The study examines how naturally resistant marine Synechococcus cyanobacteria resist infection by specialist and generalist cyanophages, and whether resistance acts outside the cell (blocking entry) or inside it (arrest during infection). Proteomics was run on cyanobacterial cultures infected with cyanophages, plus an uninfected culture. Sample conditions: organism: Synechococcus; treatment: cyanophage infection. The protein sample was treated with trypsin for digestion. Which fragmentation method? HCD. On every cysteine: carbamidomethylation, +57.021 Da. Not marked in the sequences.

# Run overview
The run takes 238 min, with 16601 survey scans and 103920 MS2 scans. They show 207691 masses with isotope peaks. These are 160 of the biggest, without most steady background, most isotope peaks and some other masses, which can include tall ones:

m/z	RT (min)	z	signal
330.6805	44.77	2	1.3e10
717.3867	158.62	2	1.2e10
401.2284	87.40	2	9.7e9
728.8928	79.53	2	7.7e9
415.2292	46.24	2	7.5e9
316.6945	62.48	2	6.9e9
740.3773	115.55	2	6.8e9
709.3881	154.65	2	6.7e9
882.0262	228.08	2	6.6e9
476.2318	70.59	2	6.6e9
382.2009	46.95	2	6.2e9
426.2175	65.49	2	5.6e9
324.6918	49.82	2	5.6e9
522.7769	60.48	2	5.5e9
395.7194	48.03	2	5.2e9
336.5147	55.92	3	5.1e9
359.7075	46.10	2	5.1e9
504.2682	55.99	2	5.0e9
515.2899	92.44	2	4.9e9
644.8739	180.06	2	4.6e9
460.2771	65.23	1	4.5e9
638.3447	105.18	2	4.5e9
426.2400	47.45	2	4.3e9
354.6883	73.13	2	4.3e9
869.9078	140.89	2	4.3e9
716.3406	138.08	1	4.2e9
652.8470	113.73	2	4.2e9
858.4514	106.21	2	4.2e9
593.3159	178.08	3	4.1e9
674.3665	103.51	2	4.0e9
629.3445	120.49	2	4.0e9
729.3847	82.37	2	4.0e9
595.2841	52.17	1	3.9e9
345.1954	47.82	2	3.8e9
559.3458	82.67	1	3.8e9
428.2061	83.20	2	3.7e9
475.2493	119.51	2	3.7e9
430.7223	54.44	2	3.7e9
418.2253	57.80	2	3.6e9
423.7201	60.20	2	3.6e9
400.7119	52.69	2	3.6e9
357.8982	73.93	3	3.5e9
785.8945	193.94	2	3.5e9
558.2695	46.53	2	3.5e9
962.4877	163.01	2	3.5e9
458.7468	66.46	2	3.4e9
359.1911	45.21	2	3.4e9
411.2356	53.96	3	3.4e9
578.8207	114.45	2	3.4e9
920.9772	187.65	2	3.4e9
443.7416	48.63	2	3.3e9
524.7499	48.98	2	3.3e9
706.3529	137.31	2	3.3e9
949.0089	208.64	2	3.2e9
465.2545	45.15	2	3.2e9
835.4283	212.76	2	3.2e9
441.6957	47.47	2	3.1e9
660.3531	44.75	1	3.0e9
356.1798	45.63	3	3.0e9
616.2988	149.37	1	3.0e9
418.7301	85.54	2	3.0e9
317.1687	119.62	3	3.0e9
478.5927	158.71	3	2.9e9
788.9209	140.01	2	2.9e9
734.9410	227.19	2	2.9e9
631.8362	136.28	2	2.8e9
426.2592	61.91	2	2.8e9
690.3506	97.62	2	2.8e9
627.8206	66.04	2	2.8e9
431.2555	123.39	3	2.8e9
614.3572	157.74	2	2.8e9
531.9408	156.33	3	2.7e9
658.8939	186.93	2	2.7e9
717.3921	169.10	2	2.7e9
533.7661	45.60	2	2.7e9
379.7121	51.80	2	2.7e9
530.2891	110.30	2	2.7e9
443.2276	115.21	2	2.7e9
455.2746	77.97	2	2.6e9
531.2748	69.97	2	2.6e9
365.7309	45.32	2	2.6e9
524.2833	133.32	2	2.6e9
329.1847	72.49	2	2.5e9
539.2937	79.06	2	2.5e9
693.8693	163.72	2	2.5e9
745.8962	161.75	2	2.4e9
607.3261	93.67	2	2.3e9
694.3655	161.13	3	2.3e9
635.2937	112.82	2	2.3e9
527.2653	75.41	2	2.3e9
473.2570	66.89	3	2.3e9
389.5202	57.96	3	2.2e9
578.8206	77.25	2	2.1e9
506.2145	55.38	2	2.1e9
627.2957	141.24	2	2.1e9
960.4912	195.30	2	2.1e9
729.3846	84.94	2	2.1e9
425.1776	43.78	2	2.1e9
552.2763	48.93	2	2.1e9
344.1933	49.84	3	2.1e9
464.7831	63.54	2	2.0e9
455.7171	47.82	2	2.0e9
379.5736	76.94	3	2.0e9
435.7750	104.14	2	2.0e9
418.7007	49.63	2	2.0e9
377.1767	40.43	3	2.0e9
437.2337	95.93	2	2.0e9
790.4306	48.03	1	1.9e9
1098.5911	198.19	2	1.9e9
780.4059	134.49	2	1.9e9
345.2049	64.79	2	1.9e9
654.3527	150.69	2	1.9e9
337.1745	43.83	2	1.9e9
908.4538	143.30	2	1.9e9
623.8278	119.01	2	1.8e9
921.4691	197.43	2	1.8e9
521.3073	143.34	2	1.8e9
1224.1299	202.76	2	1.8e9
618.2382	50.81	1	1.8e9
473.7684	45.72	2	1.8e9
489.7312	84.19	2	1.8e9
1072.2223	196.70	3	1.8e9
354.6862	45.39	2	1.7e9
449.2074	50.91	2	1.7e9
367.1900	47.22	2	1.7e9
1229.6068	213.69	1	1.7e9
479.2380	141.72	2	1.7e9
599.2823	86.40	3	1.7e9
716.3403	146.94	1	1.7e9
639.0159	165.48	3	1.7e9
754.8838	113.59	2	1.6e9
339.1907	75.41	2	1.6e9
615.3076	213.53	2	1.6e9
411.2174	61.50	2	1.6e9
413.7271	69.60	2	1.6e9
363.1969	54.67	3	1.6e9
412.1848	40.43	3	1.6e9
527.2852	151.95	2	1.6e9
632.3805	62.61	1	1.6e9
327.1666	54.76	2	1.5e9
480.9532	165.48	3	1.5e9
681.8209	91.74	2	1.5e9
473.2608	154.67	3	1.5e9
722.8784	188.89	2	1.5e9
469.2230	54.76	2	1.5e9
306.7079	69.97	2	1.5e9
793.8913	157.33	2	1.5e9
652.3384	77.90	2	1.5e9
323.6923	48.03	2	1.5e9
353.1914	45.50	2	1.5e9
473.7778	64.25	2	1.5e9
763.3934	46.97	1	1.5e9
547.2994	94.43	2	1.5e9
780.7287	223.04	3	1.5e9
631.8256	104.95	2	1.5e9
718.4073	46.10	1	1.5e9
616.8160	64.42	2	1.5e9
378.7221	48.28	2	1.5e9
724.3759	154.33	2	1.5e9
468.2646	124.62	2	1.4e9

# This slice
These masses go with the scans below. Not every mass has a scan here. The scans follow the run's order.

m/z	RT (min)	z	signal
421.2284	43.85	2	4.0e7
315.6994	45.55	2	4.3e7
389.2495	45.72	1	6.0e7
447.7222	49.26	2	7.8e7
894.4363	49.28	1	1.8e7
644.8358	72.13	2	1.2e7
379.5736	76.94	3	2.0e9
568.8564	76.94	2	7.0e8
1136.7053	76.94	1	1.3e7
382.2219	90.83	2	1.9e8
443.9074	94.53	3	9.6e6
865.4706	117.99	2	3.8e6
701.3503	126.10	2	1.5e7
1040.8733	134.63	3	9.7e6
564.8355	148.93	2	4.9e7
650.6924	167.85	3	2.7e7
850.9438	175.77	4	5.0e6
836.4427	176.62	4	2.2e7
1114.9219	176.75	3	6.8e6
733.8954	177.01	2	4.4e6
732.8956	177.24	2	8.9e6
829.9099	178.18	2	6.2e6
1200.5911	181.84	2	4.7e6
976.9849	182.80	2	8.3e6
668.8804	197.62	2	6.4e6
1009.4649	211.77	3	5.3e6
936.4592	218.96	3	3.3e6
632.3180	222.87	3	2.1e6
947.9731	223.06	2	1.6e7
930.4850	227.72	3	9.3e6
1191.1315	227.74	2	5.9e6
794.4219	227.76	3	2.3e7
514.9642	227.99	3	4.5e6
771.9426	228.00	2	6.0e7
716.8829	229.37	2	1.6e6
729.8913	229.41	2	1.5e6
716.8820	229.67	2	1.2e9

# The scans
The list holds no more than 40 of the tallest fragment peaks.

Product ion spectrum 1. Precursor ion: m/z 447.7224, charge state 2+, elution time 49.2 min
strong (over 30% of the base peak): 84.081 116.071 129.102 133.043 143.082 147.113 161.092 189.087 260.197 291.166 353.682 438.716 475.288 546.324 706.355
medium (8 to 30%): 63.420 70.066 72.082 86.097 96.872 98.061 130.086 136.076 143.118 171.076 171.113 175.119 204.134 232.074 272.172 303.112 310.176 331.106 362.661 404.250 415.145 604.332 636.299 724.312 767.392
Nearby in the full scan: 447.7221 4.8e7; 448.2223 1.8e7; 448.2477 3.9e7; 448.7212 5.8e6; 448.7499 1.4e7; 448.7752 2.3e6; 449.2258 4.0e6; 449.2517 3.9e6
Proposed peptides: {"STCAAISGK": "99%"}
Ion assignments: immonium K-17 at 84.081, immonium L/I at 86.097, y1-18 at 129.102, y1-17 at 130.086, immonium C(cam) at 133.043, internal AA at 143.082, y1 at 147.113, a2 at 161.092, b2-18 at 171.076, b2 at 189.087, y2 at 204.134, internal CA at 232.074, y3 at 291.166, internal CAA at 303.112, b3-18 at 331.106, y7^2 at 353.682, y4 at 404.250, parent-18^2 at 438.716, y5 at 475.288, y6 at 546.324, y7 at 706.355

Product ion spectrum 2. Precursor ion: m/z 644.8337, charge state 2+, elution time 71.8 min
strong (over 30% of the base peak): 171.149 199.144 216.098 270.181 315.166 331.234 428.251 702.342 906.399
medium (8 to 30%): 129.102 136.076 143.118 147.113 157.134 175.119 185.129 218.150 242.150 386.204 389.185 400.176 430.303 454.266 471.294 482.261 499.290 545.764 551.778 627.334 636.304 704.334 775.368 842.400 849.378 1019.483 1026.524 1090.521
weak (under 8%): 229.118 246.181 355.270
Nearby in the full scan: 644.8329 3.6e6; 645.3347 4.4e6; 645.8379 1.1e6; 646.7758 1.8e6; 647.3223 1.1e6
Proposed peptides: {"VVALGM(+15.99)PSDQQK": "99%"}
Ion assignments: y1-18 at 129.102, y1 at 147.113, internal AL-28 at 157.134, a2 at 171.149, internal AL at 185.129, b2 at 199.144, internal ALG at 242.150, b3 at 270.181, y3-17 at 386.204, internal ALGM(+15.99) at 389.185, y10^2 at 545.764, y6 at 702.342, y8-64 at 842.400, y7 at 849.378, y8 at 906.399, y9 at 1019.483, y10-64 at 1026.524, y10 at 1090.521

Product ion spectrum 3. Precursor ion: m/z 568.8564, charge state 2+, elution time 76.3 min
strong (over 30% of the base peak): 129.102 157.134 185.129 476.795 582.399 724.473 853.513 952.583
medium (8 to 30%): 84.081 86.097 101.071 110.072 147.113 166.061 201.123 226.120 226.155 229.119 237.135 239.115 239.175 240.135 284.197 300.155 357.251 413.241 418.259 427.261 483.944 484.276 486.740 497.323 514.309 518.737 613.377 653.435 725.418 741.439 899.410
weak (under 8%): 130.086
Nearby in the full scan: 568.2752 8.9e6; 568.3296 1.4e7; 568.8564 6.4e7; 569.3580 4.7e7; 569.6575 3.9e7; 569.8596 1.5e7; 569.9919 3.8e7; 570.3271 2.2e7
Proposed peptides: {"ALVEAAPKPIK": "99%"}
Ion assignments: immonium K-17 at 84.081, immonium L/I at 86.097, y1-18 at 129.102, y1-17 at 130.086, y1 at 147.113, a2 at 157.134, b2 at 185.129, internal VE-28 at 201.123, internal PK at 226.155, internal VE at 229.119, internal AAP at 240.135, b3 at 284.197, internal VEA at 300.155, y3 at 357.251, b4 at 413.241, y8-18^2 at 418.259, y8^2 at 427.261, y9^2 at 476.795, b5 at 484.276, y5 at 582.399, y6 at 653.435, y7 at 724.473, y8 at 853.513, y9 at 952.583

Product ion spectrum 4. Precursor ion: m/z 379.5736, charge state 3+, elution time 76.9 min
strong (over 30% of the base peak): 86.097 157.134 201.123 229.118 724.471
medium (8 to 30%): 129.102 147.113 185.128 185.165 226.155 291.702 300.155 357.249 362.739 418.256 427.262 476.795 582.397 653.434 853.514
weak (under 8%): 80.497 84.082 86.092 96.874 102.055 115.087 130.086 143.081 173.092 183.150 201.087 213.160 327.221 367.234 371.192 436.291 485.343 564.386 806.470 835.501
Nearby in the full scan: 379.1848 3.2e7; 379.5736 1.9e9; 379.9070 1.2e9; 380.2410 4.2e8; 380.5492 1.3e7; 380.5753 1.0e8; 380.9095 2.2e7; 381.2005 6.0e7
Same neutral mass as scan 3, at another charge. The peaks in common include scan 3's y1, y3, y5, y6, y7, y8, y8^2 and y9^2.
Proposed peptides: {"ALVEAAPKPIK": "99%"}
Ion assignments: immonium K-17 at 84.082, immonium L/I at 86.097, immonium E at 102.055, internal AA-28 at 115.087, y1-18 at 129.102, y1-17 at 130.086, internal AA at 143.081, y1 at 147.113, a2 at 157.134, internal EA-28 at 173.092, b2 at 185.128, internal LV-28 at 185.165, internal EA at 201.087, internal VE-28 at 201.123, internal LV at 213.160, internal PK at 226.155, internal VE at 229.118, y5^2 at 291.702, internal VEA at 300.155, y6^2 at 327.221, y3 at 357.249, y7^2 at 362.739, internal VEAA at 371.192, y8-18^2 at 418.256, y8^2 at 427.262, internal PKPI at 436.291, y9^2 at 476.795, y4 at 485.343, y5 at 582.397, y6 at 653.434, y7 at 724.471, y8-18 at 835.501, y8 at 853.514

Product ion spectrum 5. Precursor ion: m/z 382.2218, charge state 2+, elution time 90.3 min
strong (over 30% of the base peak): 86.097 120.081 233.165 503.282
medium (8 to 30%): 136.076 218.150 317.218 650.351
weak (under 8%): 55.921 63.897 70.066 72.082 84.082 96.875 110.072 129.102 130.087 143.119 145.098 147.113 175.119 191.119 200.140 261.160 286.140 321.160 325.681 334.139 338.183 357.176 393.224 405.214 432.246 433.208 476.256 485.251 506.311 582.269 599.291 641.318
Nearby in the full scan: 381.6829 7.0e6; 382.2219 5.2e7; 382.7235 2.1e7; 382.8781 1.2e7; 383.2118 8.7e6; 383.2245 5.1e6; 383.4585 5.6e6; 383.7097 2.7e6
Proposed peptides: unknown

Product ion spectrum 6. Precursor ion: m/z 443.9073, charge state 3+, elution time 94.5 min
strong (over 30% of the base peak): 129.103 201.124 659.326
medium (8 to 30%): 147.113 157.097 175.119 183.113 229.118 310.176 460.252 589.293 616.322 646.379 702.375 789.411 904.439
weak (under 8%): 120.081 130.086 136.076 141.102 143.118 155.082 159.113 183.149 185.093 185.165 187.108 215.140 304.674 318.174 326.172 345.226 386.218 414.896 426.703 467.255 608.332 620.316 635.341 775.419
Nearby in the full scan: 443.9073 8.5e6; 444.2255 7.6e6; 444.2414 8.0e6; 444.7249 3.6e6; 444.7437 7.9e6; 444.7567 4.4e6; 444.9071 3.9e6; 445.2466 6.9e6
Proposed peptides: {"SPIKPGDPIDYK": "90%"}
Ion assignments: y1-18 at 129.103, y1-17 at 130.086, immonium Y at 136.076, y1 at 147.113, a2 at 157.097, b2 at 185.093, y2 at 310.176, y5^2 at 318.174, y11^3 at 414.896, y5 at 635.341, y8 at 904.439

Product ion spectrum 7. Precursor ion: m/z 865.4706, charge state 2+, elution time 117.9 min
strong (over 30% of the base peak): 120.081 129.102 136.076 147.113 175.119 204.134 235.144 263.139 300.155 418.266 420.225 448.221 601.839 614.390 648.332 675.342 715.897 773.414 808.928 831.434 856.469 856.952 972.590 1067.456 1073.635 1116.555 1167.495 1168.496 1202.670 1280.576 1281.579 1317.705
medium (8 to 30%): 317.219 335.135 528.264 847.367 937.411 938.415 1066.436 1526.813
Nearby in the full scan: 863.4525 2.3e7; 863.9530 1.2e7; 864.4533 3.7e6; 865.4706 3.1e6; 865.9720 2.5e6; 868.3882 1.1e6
Proposed peptides: {"LADLDETTTRPVTLGK": "99%"}
Ion assignments: y1-18 at 129.102, y1 at 147.113, y2 at 204.134, b3 at 300.155, y3 at 317.219, y4 at 418.266, b5 at 528.264, y11^2 at 601.839, y6 at 614.390, b12-17^2 at 648.332, y13^2 at 715.897, y14^2 at 773.414, y15^2 at 808.928, parent-18^2 at 856.469, parent-17^2 at 856.952, y9 at 972.590, y10 at 1073.635, b10 at 1116.555, y11 at 1202.670, y12 at 1317.705, b14 at 1526.813

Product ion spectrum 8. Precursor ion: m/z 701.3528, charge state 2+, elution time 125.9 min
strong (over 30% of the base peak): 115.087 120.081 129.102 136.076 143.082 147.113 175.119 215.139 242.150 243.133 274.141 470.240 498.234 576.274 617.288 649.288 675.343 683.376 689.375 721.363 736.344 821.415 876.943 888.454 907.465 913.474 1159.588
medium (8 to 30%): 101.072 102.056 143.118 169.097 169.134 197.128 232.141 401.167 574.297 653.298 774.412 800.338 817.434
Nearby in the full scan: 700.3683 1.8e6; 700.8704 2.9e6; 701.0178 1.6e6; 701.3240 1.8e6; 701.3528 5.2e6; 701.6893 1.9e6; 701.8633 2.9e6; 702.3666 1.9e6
Proposed peptides: {"ADVDLNVVTAGDGR": "99%"}
Ion assignments: y1 at 175.119, y2 at 232.141, b4 at 401.167, y6 at 576.274, y7 at 675.343, y8 at 774.412, y9 at 888.454

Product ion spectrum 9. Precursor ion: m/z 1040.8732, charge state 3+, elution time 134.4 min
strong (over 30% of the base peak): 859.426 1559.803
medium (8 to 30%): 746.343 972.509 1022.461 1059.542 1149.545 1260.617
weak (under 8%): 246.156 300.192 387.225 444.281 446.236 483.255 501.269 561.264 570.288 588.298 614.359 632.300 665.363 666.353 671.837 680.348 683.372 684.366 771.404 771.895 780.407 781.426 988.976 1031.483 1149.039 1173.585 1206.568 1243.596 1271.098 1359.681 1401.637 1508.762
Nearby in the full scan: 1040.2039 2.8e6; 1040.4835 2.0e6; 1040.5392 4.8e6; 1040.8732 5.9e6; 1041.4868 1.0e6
Proposed peptides: none found

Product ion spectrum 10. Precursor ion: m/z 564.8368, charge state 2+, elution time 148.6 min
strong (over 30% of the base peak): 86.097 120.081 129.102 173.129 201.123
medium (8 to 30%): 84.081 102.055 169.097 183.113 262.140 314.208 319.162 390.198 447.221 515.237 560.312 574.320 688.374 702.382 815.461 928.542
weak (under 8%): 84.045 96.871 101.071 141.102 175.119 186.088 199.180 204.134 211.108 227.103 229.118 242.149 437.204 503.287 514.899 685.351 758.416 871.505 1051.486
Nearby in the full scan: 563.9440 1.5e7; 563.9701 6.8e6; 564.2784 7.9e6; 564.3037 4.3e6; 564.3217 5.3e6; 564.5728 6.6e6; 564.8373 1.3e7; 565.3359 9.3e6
Proposed peptides: {"SLILQAIAN(+0.98)GK": "99%"}
Ion assignments: immonium Q-17 at 84.045, immonium K-17 at 84.081, immonium L/I at 86.097, immonium Q at 101.071, y1-18 at 129.102, a2 at 173.129, b2-18 at 183.113, b2 at 201.123, y2 at 204.134, internal LQ at 242.149, b3 at 314.208, y3 at 319.162, y4 at 390.198, y5 at 503.287, y6 at 574.320, y7-17 at 685.351, y7 at 702.382, y8 at 815.461, y9 at 928.542

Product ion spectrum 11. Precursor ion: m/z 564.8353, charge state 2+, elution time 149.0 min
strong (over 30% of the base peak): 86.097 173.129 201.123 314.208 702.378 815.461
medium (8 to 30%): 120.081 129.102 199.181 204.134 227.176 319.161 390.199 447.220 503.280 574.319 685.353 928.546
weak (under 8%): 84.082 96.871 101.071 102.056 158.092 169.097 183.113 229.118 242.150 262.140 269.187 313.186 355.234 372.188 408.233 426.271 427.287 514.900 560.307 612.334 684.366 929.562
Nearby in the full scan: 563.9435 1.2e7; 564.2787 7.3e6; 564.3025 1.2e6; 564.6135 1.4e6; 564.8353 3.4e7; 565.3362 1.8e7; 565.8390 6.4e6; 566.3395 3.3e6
Same precursor as scan 10 and at about the same time. Shared peaks include scan 10's y2, y3, y4, y5, y6, y7, y8 and y9.
Proposed peptides: {"SLILQAIAN(+0.98)GK": "99%"}
Ion assignments: immonium K-17 at 84.082, immonium L/I at 86.097, immonium Q at 101.071, y1-18 at 129.102, a2 at 173.129, b2-18 at 183.113, internal LI-28 at 199.181, b2 at 201.123, y2 at 204.134, internal LI at 227.176, internal LQ at 242.150, internal LQA at 313.186, b3 at 314.208, y3 at 319.161, internal ILQ at 355.234, y4-18 at 372.188, y4 at 390.199, y8^2 at 408.233, internal ILQA at 426.271, b4 at 427.287, y5 at 503.280, y6 at 574.319, y7-17 at 685.353, y7 at 702.378, y8 at 815.461, y9 at 928.546

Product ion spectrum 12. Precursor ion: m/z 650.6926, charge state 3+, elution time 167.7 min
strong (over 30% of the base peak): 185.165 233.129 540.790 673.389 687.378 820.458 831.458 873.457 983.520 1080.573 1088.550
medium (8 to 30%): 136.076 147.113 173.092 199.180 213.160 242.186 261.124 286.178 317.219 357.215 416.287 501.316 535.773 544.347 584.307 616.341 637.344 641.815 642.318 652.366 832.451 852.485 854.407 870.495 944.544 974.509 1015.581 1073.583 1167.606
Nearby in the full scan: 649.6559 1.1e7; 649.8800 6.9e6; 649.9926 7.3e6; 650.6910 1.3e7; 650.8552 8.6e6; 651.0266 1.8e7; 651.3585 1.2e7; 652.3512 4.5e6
Proposed peptides: {"IKTPETLSPYFEQVGLK": "99%"}
Ion assignments: immonium Y at 136.076, y1 at 147.113, internal PY-28 at 233.129, b2 at 242.186, internal PY at 261.124, y3 at 317.219, y4 at 416.287, y9^2 at 540.790, y5 at 544.347, y10^2 at 584.307, b6-18 at 652.366, y6 at 673.389, y7 at 820.458, b8-18 at 852.485, b8 at 870.495, y8 at 983.520, y9 at 1080.573, y10 at 1167.606

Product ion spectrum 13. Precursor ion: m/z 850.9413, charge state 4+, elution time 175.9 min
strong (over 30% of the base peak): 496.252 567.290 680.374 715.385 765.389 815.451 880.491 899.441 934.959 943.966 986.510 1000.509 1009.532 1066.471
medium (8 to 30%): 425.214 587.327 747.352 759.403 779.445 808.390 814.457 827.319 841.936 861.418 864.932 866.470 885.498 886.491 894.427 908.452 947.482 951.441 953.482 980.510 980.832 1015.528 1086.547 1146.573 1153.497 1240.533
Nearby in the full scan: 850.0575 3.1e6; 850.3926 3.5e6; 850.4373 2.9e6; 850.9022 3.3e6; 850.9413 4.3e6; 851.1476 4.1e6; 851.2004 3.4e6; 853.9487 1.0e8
Proposed peptides: unidentified

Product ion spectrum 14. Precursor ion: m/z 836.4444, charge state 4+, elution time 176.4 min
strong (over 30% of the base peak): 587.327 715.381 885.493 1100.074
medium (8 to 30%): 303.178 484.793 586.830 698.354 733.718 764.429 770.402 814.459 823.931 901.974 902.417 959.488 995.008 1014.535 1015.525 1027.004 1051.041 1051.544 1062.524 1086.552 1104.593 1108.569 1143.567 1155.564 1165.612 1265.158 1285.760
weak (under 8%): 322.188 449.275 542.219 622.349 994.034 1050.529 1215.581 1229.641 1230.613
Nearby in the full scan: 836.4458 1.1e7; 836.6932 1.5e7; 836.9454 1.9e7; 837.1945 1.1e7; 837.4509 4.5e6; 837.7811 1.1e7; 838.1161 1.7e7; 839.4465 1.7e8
Proposed peptides: {"KSVVTTVVTAADAAGRFPSQNDLEAVQGNIQR": "90%"}
Ion assignments: y2 at 303.178, b9-18^2 at 449.275, b10-18^2 at 484.793, internal PSQND at 542.219, b12^2 at 586.830, y5 at 587.327, b13^2 at 622.349, y6-17 at 698.354, y6 at 715.381, b16^2 at 764.429, y7 at 814.459, y8 at 885.493, b20^2 at 994.034, y9 at 1014.535, y19^2 at 1050.529, b22^2 at 1108.569, y21^2 at 1143.567, b24^2 at 1229.641, b25^2 at 1265.158

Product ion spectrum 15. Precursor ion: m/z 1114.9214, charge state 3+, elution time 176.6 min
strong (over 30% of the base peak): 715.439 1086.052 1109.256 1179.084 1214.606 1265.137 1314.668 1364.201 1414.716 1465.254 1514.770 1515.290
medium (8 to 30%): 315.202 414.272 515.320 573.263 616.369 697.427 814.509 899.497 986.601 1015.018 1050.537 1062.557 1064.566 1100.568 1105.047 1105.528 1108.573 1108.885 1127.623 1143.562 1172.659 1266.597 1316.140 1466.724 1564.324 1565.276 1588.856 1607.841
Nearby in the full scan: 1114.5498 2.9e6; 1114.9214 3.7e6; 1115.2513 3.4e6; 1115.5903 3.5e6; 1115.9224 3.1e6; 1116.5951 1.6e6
Same neutral mass as scan 14, at another charge and at about the same time. Shared peaks include scan 14's b22^2, b25^2, y19^2 and y21^2.
Proposed peptides: {"KSVVTTVVTAADAAGRFPSQNDLEAVQGNIQR": "99%"}
Ion assignments: b3 at 315.202, b4 at 414.272, b5 at 515.320, b6 at 616.369, b7-18 at 697.427, b7 at 715.439, b8 at 814.509, b10 at 986.601, y18^2 at 1015.018, y19^2 at 1050.537, y20^2 at 1086.052, b22^2 at 1108.573, parent-17^3 at 1109.256, y10 at 1127.623, y21^2 at 1143.562, b12 at 1172.659, y22^2 at 1179.084, y23^2 at 1214.606, b25^2 at 1265.137, b26^2 at 1314.668, y26^2 at 1364.201, y27^2 at 1414.716, y28^2 at 1465.254, y13-18 at 1466.724, y29^2 at 1514.770, y30^2 at 1564.324, y31^2 at 1607.841

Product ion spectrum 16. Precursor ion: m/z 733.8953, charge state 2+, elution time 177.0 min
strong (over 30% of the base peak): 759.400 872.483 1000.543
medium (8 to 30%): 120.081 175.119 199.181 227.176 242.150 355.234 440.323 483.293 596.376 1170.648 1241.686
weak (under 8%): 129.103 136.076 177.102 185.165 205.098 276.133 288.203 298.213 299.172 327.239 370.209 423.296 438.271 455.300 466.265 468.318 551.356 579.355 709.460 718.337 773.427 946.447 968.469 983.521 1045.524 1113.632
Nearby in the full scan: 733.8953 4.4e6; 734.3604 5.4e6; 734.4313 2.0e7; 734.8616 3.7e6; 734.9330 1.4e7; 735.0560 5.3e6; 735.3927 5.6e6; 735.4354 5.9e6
Proposed peptides: {"TTFAASLSQALQAR selected as M+2": "35%", "LGRFTSGLQVCAR selected as M+2": "20%", "anything else": "45%"}
Ion assignments for the first candidate: immonium F at 120.081, y1 at 175.119, y7 at 773.427

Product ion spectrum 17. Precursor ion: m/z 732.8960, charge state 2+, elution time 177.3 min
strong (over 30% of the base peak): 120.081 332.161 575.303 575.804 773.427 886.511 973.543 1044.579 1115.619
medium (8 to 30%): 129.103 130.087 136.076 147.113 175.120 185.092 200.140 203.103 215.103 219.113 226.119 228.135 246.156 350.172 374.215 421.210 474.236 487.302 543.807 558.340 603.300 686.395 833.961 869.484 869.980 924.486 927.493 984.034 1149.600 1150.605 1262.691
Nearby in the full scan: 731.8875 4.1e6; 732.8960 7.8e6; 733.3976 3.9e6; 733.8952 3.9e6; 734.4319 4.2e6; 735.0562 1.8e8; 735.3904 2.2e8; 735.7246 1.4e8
Proposed peptides: {"TTFAASLSQALQAR": "99%"}
Ion assignments: immonium F at 120.081, y1 at 175.120, b2-18 at 185.092, b2 at 203.103, internal FA at 219.113, y2 at 246.156, b3-18 at 332.161, b3 at 350.172, y3 at 374.215, b4 at 421.210, b5-18 at 474.236, y4 at 487.302, y5 at 558.340, y6 at 686.395, y7 at 773.427, y8-17 at 869.484, y8 at 886.511, y9 at 973.543, y10 at 1044.579, y11 at 1115.619, y12 at 1262.691

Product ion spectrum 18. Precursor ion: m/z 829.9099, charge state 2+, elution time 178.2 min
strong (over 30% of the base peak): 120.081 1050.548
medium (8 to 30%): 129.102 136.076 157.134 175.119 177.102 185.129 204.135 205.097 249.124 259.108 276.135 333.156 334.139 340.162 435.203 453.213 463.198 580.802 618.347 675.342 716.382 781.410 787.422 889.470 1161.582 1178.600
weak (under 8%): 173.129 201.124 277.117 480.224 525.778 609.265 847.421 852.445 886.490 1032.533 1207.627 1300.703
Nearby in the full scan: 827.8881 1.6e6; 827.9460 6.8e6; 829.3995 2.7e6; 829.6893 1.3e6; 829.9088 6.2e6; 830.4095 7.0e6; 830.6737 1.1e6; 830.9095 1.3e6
Proposed peptides: {"EFGFQPTAYSDLVGK": "99%"}
Ion assignments: immonium F at 120.081, y1-18 at 129.102, immonium Y at 136.076, internal FG-28 at 177.102, y2 at 204.135, internal FG at 205.097, a2 at 249.124, b2-18 at 259.108, internal FQ at 276.135, b2 at 277.117, internal GFQ at 333.156, b3 at 334.139, b4-18 at 463.198, internal FGFQ at 480.224, y10^2 at 525.778, y11-18^2 at 580.802, b5 at 609.265, y6 at 618.347, y7 at 781.410, y8 at 852.445, y10-18 at 1032.533, y10 at 1050.548, y11-17 at 1161.582, y11 at 1178.600

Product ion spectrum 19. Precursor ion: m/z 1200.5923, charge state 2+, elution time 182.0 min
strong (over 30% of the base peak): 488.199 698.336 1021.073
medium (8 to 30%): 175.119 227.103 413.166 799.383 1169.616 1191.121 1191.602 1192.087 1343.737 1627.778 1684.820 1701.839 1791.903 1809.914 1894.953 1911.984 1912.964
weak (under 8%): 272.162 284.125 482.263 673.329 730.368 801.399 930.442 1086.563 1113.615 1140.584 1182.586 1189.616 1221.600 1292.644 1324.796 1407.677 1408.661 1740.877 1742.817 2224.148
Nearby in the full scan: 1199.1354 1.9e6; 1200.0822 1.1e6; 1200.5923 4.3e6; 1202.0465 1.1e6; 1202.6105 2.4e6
Proposed peptides: unknown

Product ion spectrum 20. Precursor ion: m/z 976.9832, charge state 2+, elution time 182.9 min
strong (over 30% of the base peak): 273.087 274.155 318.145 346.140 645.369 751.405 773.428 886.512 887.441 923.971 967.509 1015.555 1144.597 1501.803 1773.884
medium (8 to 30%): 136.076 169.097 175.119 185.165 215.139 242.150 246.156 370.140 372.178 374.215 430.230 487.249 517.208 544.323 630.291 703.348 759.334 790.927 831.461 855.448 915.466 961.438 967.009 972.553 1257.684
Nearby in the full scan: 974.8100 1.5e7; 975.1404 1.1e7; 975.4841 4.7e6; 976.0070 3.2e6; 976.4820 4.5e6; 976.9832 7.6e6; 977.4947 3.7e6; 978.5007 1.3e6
Proposed peptides: {"(+42.01)-M(+15.99)FDPFLEELQTGIQAR": "90%"}
Ion assignments: y1 at 175.119, y2 at 246.156, internal LEE at 372.178, y3 at 374.215, y5 at 544.323, y6 at 645.369, y13^2 at 751.405, y7 at 773.428, y8 at 886.512, y9 at 1015.555, y10 at 1144.597, y11 at 1257.684, y13 at 1501.803

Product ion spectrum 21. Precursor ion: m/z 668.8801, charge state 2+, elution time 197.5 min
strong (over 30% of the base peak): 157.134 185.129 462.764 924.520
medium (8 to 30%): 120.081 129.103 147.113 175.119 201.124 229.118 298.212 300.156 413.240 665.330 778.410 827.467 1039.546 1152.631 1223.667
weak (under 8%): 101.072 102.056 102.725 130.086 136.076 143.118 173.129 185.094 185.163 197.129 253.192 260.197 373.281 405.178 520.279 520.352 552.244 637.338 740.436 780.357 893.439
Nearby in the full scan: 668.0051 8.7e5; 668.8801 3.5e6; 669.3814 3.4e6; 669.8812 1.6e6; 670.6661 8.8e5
Proposed peptides: {"IALDPSGYFLIK": "99%"}
Ion assignments: immonium F at 120.081, y1-18 at 129.103, y1-17 at 130.086, immonium Y at 136.076, y1 at 147.113, a2 at 157.134, internal PS at 185.094, b2 at 185.129, internal LD-28 at 201.124, internal LD at 229.118, y2 at 260.197, b3 at 298.212, internal ALD at 300.156, y3 at 373.281, internal PSGY at 405.178, b4 at 413.240, y8^2 at 462.764, y9^2 at 520.279, y4 at 520.352, internal PSGYF at 552.244, internal PSGYFL at 665.330, y6 at 740.436, y7 at 827.467, y8 at 924.520, y9 at 1039.546, y10 at 1152.631, y11 at 1223.667

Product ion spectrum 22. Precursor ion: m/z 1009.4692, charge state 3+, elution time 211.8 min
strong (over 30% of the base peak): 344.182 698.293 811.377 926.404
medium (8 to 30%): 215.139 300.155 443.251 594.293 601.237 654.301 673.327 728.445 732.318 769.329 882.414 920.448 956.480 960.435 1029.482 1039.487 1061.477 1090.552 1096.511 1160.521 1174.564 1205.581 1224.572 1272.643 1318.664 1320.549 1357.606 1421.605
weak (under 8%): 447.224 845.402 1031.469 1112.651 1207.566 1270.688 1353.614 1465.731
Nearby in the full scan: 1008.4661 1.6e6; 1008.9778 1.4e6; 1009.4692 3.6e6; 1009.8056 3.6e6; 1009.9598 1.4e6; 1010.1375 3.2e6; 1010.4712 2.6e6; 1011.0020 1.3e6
Proposed peptides: no peptide assigned

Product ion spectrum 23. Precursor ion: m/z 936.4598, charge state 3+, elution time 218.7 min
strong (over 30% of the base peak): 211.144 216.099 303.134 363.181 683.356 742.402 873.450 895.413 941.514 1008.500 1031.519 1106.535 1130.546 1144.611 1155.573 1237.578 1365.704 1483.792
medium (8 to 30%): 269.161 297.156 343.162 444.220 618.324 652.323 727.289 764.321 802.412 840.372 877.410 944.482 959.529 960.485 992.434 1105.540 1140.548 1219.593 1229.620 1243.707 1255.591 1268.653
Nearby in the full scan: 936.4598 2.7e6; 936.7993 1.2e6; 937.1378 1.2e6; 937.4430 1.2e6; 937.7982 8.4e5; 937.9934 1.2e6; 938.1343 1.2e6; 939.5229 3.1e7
Proposed peptides: {"GGTVPLQADEGETWPLFINEAAYAEK selected as M+1": "90%"}
Ion assignments: b3 at 216.099, b4-18 at 297.156, y6 at 652.323, y12^2 at 683.356, y8-18 at 877.410, y8 at 895.413, y9 at 1008.500, y10 at 1155.573, b13-18 at 1237.578, b13 at 1255.591, y11 at 1268.653, y12 at 1365.704

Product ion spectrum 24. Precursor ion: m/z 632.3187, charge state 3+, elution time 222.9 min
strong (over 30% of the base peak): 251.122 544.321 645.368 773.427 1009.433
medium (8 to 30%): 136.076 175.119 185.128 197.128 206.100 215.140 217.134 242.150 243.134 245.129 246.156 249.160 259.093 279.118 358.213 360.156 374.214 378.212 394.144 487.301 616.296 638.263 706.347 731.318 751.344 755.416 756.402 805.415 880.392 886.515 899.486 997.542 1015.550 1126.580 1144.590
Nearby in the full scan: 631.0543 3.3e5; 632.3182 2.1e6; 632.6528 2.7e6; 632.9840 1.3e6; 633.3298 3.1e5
Against scan 20, this peptide measures about 58.02 Da lighter. Shared peaks include scan 20's y2, y3, y5, y6, y7, y8, y9 and y10.
Proposed peptides: {"MFDPFLEELQTGIQAR": "99%"}
Ion assignments: y1 at 175.119, internal LE-28 at 215.140, internal PF-28 at 217.134, internal LQ at 242.150, internal LE at 243.134, internal PF at 245.129, y2 at 246.156, a2 at 251.122, internal EE at 259.093, b2 at 279.118, internal PFL at 358.213, internal FDP at 360.156, y3 at 374.214, y7-18^2 at 378.212, b3 at 394.144, y4 at 487.301, y5 at 544.321, internal PFLEE at 616.296, b5 at 638.263, y6 at 645.368, b6 at 751.344, y7-18 at 755.416, y7-17 at 756.402, y7 at 773.427, b7 at 880.392, y8 at 886.515, y9-18 at 997.542, b8 at 1009.433, y9 at 1015.550, y10-18 at 1126.580, y10 at 1144.590

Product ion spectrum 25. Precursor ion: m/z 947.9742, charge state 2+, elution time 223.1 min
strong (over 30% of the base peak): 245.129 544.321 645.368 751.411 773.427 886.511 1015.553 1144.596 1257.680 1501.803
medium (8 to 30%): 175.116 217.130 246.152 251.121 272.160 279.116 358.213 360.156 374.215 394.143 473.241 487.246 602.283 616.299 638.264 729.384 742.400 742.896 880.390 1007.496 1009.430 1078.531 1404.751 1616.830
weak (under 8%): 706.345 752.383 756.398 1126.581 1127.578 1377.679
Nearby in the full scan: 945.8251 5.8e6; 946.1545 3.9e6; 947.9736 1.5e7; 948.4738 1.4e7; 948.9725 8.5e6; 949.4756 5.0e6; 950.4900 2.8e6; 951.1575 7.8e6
The same neutral mass as scan 24, in a different charge state and at about the same time. Recurring here: scan 24's b8, y3, y5, y6, y7, y8, y9 and y10.
Proposed peptides: {"MFDPFLEELQTGIQAR": "99%"}
Ion assignments: internal PF at 245.129, a2 at 251.121, internal TGI at 272.160, b2 at 279.116, internal PFL at 358.213, internal FDP at 360.156, y3 at 374.215, b3 at 394.143, internal DPFL at 473.241, y5 at 544.321, internal PFLEE at 616.299, b5 at 638.264, y6 at 645.368, internal PFLEEL at 729.384, y13-18^2 at 742.400, y13-17^2 at 742.896, y13^2 at 751.411, y7-17 at 756.398, y7 at 773.427, b7 at 880.390, y8 at 886.511, b8 at 1009.430, y9 at 1015.553, y10-18 at 1126.581, y10-17 at 1127.578, y10 at 1144.596, y11 at 1257.680, y12 at 1404.751, y13 at 1501.803, y14 at 1616.830

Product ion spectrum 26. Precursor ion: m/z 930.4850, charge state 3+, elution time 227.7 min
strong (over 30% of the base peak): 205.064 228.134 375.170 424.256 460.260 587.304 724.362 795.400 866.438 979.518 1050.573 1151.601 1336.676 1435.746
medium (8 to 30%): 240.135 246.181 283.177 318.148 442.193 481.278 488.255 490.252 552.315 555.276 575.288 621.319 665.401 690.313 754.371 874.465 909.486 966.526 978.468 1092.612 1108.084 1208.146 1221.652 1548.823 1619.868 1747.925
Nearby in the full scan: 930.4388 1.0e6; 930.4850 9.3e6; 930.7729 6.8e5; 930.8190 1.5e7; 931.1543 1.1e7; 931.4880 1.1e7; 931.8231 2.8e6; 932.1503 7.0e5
Proposed peptides: {"GLGM(+15.99)ISDPAALQAIVDELLAAHPDEVK": "99%"}
Ion assignments: internal GM(+15.99) at 205.064, b3 at 228.134, internal PAA at 240.135, y2 at 246.181, internal LGM(+15.99) at 318.148, b4 at 375.170, b5-64 at 424.256, a5 at 460.260, internal PAALQ at 481.278, b5 at 488.255, y4 at 490.252, internal PAALQA at 552.315, b6 at 575.288, y5 at 587.304, b7 at 690.313, y6 at 724.362, y7 at 795.400, y8 at 866.438, y16^2 at 874.465, y18^2 at 966.526, y9 at 979.518, y20^2 at 1050.573, y10 at 1092.612, y21^2 at 1108.084, y22^2 at 1151.601, y23^2 at 1208.146, y11 at 1221.652, y12 at 1336.676, y13 at 1435.746, y14 at 1548.823, y15 at 1619.868, y16 at 1747.925

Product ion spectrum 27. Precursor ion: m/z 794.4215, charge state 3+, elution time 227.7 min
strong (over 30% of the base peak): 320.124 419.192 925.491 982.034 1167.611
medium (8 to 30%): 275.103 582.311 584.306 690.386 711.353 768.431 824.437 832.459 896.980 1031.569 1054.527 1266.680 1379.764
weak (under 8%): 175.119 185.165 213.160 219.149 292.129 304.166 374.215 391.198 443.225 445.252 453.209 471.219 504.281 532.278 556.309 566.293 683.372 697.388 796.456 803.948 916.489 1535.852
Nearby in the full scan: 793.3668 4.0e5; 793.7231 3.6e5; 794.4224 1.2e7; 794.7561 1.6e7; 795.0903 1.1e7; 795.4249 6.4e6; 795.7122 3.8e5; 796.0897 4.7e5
Proposed peptides: {"DGFVIGEGAGVLVLETLEHAQAR": "99%"}
Ion assignments: y1 at 175.119, internal VI-28 at 185.165, internal VI at 213.160, a3 at 292.129, internal GFV at 304.166, b3 at 320.124, y3 at 374.215, a4 at 391.198, b4 at 419.192, y4 at 445.252, a5 at 504.281, b5 at 532.278, y5 at 582.311, y10^2 at 584.306, y12^2 at 690.386, y6 at 711.353, y14^2 at 768.431, y15^2 at 803.948, y7 at 824.437, y16^2 at 832.459, y17^2 at 896.980, y18-18^2 at 916.489, y8 at 925.491, y19^2 at 982.034, y20^2 at 1031.569, y9 at 1054.527, y10 at 1167.611, y11 at 1266.680, y12 at 1379.764, y14 at 1535.852

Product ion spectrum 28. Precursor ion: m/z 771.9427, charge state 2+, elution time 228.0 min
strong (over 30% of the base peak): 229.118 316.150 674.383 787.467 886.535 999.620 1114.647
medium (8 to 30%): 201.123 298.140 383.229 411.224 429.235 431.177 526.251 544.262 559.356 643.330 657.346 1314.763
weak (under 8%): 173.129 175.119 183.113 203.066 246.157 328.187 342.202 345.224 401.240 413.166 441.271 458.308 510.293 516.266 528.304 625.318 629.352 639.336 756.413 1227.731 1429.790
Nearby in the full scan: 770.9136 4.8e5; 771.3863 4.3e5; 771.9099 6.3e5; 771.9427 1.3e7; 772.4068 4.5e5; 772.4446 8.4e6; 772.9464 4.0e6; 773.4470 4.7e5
Proposed peptides: {"IDSLDLVIDTIVAR": "99%"}
Ion assignments: y1 at 175.119, a2 at 201.123, internal DS at 203.066, b2 at 229.118, y2 at 246.157, b3-18 at 298.140, b3 at 316.150, internal DLV at 328.187, internal LDL at 342.202, y3 at 345.224, a4 at 401.240, b4-18 at 411.224, b4 at 429.235, internal DSLD at 431.177, internal LDLV at 441.271, y4 at 458.308, a5 at 516.266, b5-18 at 526.251, b5 at 544.262, y5 at 559.356, a6 at 629.352, b6-18 at 639.336, b6 at 657.346, y6 at 674.383, b7 at 756.413, y7 at 787.467, y8 at 886.535, y9 at 999.620, y10 at 1114.647, y11 at 1227.731, y12 at 1314.763, y13 at 1429.790

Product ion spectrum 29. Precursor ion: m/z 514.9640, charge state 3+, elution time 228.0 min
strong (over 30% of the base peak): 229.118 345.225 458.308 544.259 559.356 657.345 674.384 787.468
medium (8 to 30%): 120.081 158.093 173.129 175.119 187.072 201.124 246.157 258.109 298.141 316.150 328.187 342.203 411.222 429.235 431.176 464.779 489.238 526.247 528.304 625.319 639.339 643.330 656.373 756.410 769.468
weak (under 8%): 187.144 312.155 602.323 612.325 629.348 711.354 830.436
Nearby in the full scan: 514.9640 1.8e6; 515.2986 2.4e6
The same neutral mass as scan 28, at another charge and at about the same time. Shared peaks include that scan's b7, y1, y2, y3, y4, y5, y6 and y7.
Proposed peptides: {"IDSLDLVIDTIVAR": "99%"}
Ion assignments: y1-17 at 158.093, y1 at 175.119, a2 at 201.124, b2 at 229.118, y2 at 246.157, b3-18 at 298.141, b3 at 316.150, internal DLV at 328.187, internal LDL at 342.203, y3 at 345.225, b4-18 at 411.222, b4 at 429.235, internal DSLD at 431.176, y4 at 458.308, b5-18 at 526.247, b5 at 544.259, y5 at 559.356, a6 at 629.348, b6-18 at 639.339, y6-18 at 656.373, b6 at 657.345, y6 at 674.384, b7 at 756.410, y7 at 787.468

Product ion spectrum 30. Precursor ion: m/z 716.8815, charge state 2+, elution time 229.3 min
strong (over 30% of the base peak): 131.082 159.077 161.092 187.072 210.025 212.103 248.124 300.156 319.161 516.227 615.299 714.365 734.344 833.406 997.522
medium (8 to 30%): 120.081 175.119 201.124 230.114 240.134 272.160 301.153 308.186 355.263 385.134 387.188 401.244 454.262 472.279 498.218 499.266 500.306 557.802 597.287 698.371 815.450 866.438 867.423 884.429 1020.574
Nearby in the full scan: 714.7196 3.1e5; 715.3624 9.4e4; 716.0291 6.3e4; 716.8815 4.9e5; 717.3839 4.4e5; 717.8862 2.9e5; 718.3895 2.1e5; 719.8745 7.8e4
Proposed peptides: {"DAISEVVSTLVASAA": "99%"}
Ion assignments: a2 at 159.077, y2 at 161.092, b2 at 187.072, internal IS at 201.124, y3-18 at 230.114, y3 at 248.124, a3 at 272.160, b3 at 300.156, y4-18 at 301.153, y4 at 319.161, b4 at 387.188, b5-18 at 498.218, b5 at 516.227, b6-18 at 597.287, b6 at 615.299, b7 at 714.365, b9-18 at 884.429, b10-18 at 997.522

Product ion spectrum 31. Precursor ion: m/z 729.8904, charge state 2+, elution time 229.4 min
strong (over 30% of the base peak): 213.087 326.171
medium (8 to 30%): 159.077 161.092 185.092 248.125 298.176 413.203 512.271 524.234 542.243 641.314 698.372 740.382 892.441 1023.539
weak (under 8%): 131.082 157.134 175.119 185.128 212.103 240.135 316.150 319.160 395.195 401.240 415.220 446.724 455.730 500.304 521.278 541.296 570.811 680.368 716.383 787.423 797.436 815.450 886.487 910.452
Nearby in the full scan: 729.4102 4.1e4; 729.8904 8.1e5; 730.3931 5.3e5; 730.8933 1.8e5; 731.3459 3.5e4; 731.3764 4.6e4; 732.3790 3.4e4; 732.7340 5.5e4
Compared with scan 30, the neutral mass is about 26.02 Da heavier. Recurring here: scan 30's y2, y3 and y4. Shifted by that mass: scan 30's b2 to 213.087, b3 to 326.171, b4 to 413.203, b5 to 542.243, b6 to 641.314.
Proposed peptides: {"(+26.02)-DAISEVVSTLVASAA": "90%"}
Ion assignments: internal AS-28 at 131.082, internal AI-28 at 157.134, internal AS at 159.077, y2 at 161.092, a2 at 185.092, internal AI at 185.128, b2 at 213.087, y3 at 248.125, a3 at 298.176, internal SEV at 316.150, y4 at 319.160, b3 at 326.171, b4-18 at 395.195, internal VSTL at 401.240, b4 at 413.203, internal SEVV at 415.220, b5-18 at 524.234, b5 at 542.243, b6 at 641.314, b7 at 740.382, b9-18 at 910.452, b10-18 at 1023.539

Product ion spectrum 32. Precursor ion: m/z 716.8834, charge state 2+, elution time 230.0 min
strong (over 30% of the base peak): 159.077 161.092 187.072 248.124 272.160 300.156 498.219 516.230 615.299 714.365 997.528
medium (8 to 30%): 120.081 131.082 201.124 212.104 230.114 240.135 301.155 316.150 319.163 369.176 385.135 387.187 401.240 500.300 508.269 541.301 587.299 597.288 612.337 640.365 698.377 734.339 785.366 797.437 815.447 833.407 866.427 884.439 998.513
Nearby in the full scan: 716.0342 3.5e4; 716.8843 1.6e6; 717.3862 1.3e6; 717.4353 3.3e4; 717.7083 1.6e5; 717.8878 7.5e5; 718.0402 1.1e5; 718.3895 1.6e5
Same precursor as scan 30. Shared peaks include that scan's b3, b4, b5, b6, b7, y2, y3 and y4.
Proposed peptides: {"DAISEVVSTLVASAA": "99%"}
Ion assignments: a2 at 159.077, y2 at 161.092, b2 at 187.072, internal IS at 201.124, y3-18 at 230.114, y3 at 248.124, a3 at 272.160, b3 at 300.156, internal SEV at 316.150, y4 at 319.163, b4-18 at 369.176, b4 at 387.187, internal VSTL at 401.240, b5-18 at 498.219, b5 at 516.230, b6-18 at 597.288, b6 at 615.299, b7 at 714.365, b9-18 at 884.439, b10-18 at 997.528

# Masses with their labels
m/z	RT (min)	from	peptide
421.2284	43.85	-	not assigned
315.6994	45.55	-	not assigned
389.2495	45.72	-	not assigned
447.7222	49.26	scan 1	STCAAISGK
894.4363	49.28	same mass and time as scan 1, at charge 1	STCAAISGK
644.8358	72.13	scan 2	VVALGM(+15.99)PSDQQK
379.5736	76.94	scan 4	ALVEAAPKPIK
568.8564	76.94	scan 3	ALVEAAPKPIK
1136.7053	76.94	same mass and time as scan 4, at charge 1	ALVEAAPKPIK
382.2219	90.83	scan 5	not assigned
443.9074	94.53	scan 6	SPIKPGDPIDYK
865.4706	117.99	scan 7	LADLDETTTRPVTLGK
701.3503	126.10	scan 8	ADVDLNVVTAGDGR
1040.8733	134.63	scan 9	not assigned
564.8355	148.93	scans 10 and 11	SLILQAIAN(+0.98)GK
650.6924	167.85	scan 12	IKTPETLSPYFEQVGLK
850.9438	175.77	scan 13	not assigned
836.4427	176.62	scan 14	KSVVTTVVTAADAAGRFPSQNDLEAVQGNIQR
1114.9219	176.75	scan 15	KSVVTTVVTAADAAGRFPSQNDLEAVQGNIQR
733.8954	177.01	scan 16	TTFAASLSQALQAR selected as M+2 (only a guess)
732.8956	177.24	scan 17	TTFAASLSQALQAR
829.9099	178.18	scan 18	EFGFQPTAYSDLVGK
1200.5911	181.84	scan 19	not assigned
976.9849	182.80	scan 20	(+42.01)-M(+15.99)FDPFLEELQTGIQAR
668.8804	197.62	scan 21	IALDPSGYFLIK
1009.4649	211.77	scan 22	not assigned
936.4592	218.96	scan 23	GGTVPLQADEGETWPLFINEAAYAEK selected as M+1
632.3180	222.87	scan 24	MFDPFLEELQTGIQAR
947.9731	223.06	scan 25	MFDPFLEELQTGIQAR
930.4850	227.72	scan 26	GLGM(+15.99)ISDPAALQAIVDELLAAHPDEVK
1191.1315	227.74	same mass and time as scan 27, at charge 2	DGFVIGEGAGVLVLETLEHAQAR
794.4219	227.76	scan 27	DGFVIGEGAGVLVLETLEHAQAR
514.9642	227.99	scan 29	IDSLDLVIDTIVAR
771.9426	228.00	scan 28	IDSLDLVIDTIVAR
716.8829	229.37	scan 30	DAISEVVSTLVASAA
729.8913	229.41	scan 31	(+26.02)-DAISEVVSTLVASAA
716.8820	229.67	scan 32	DAISEVVSTLVASAA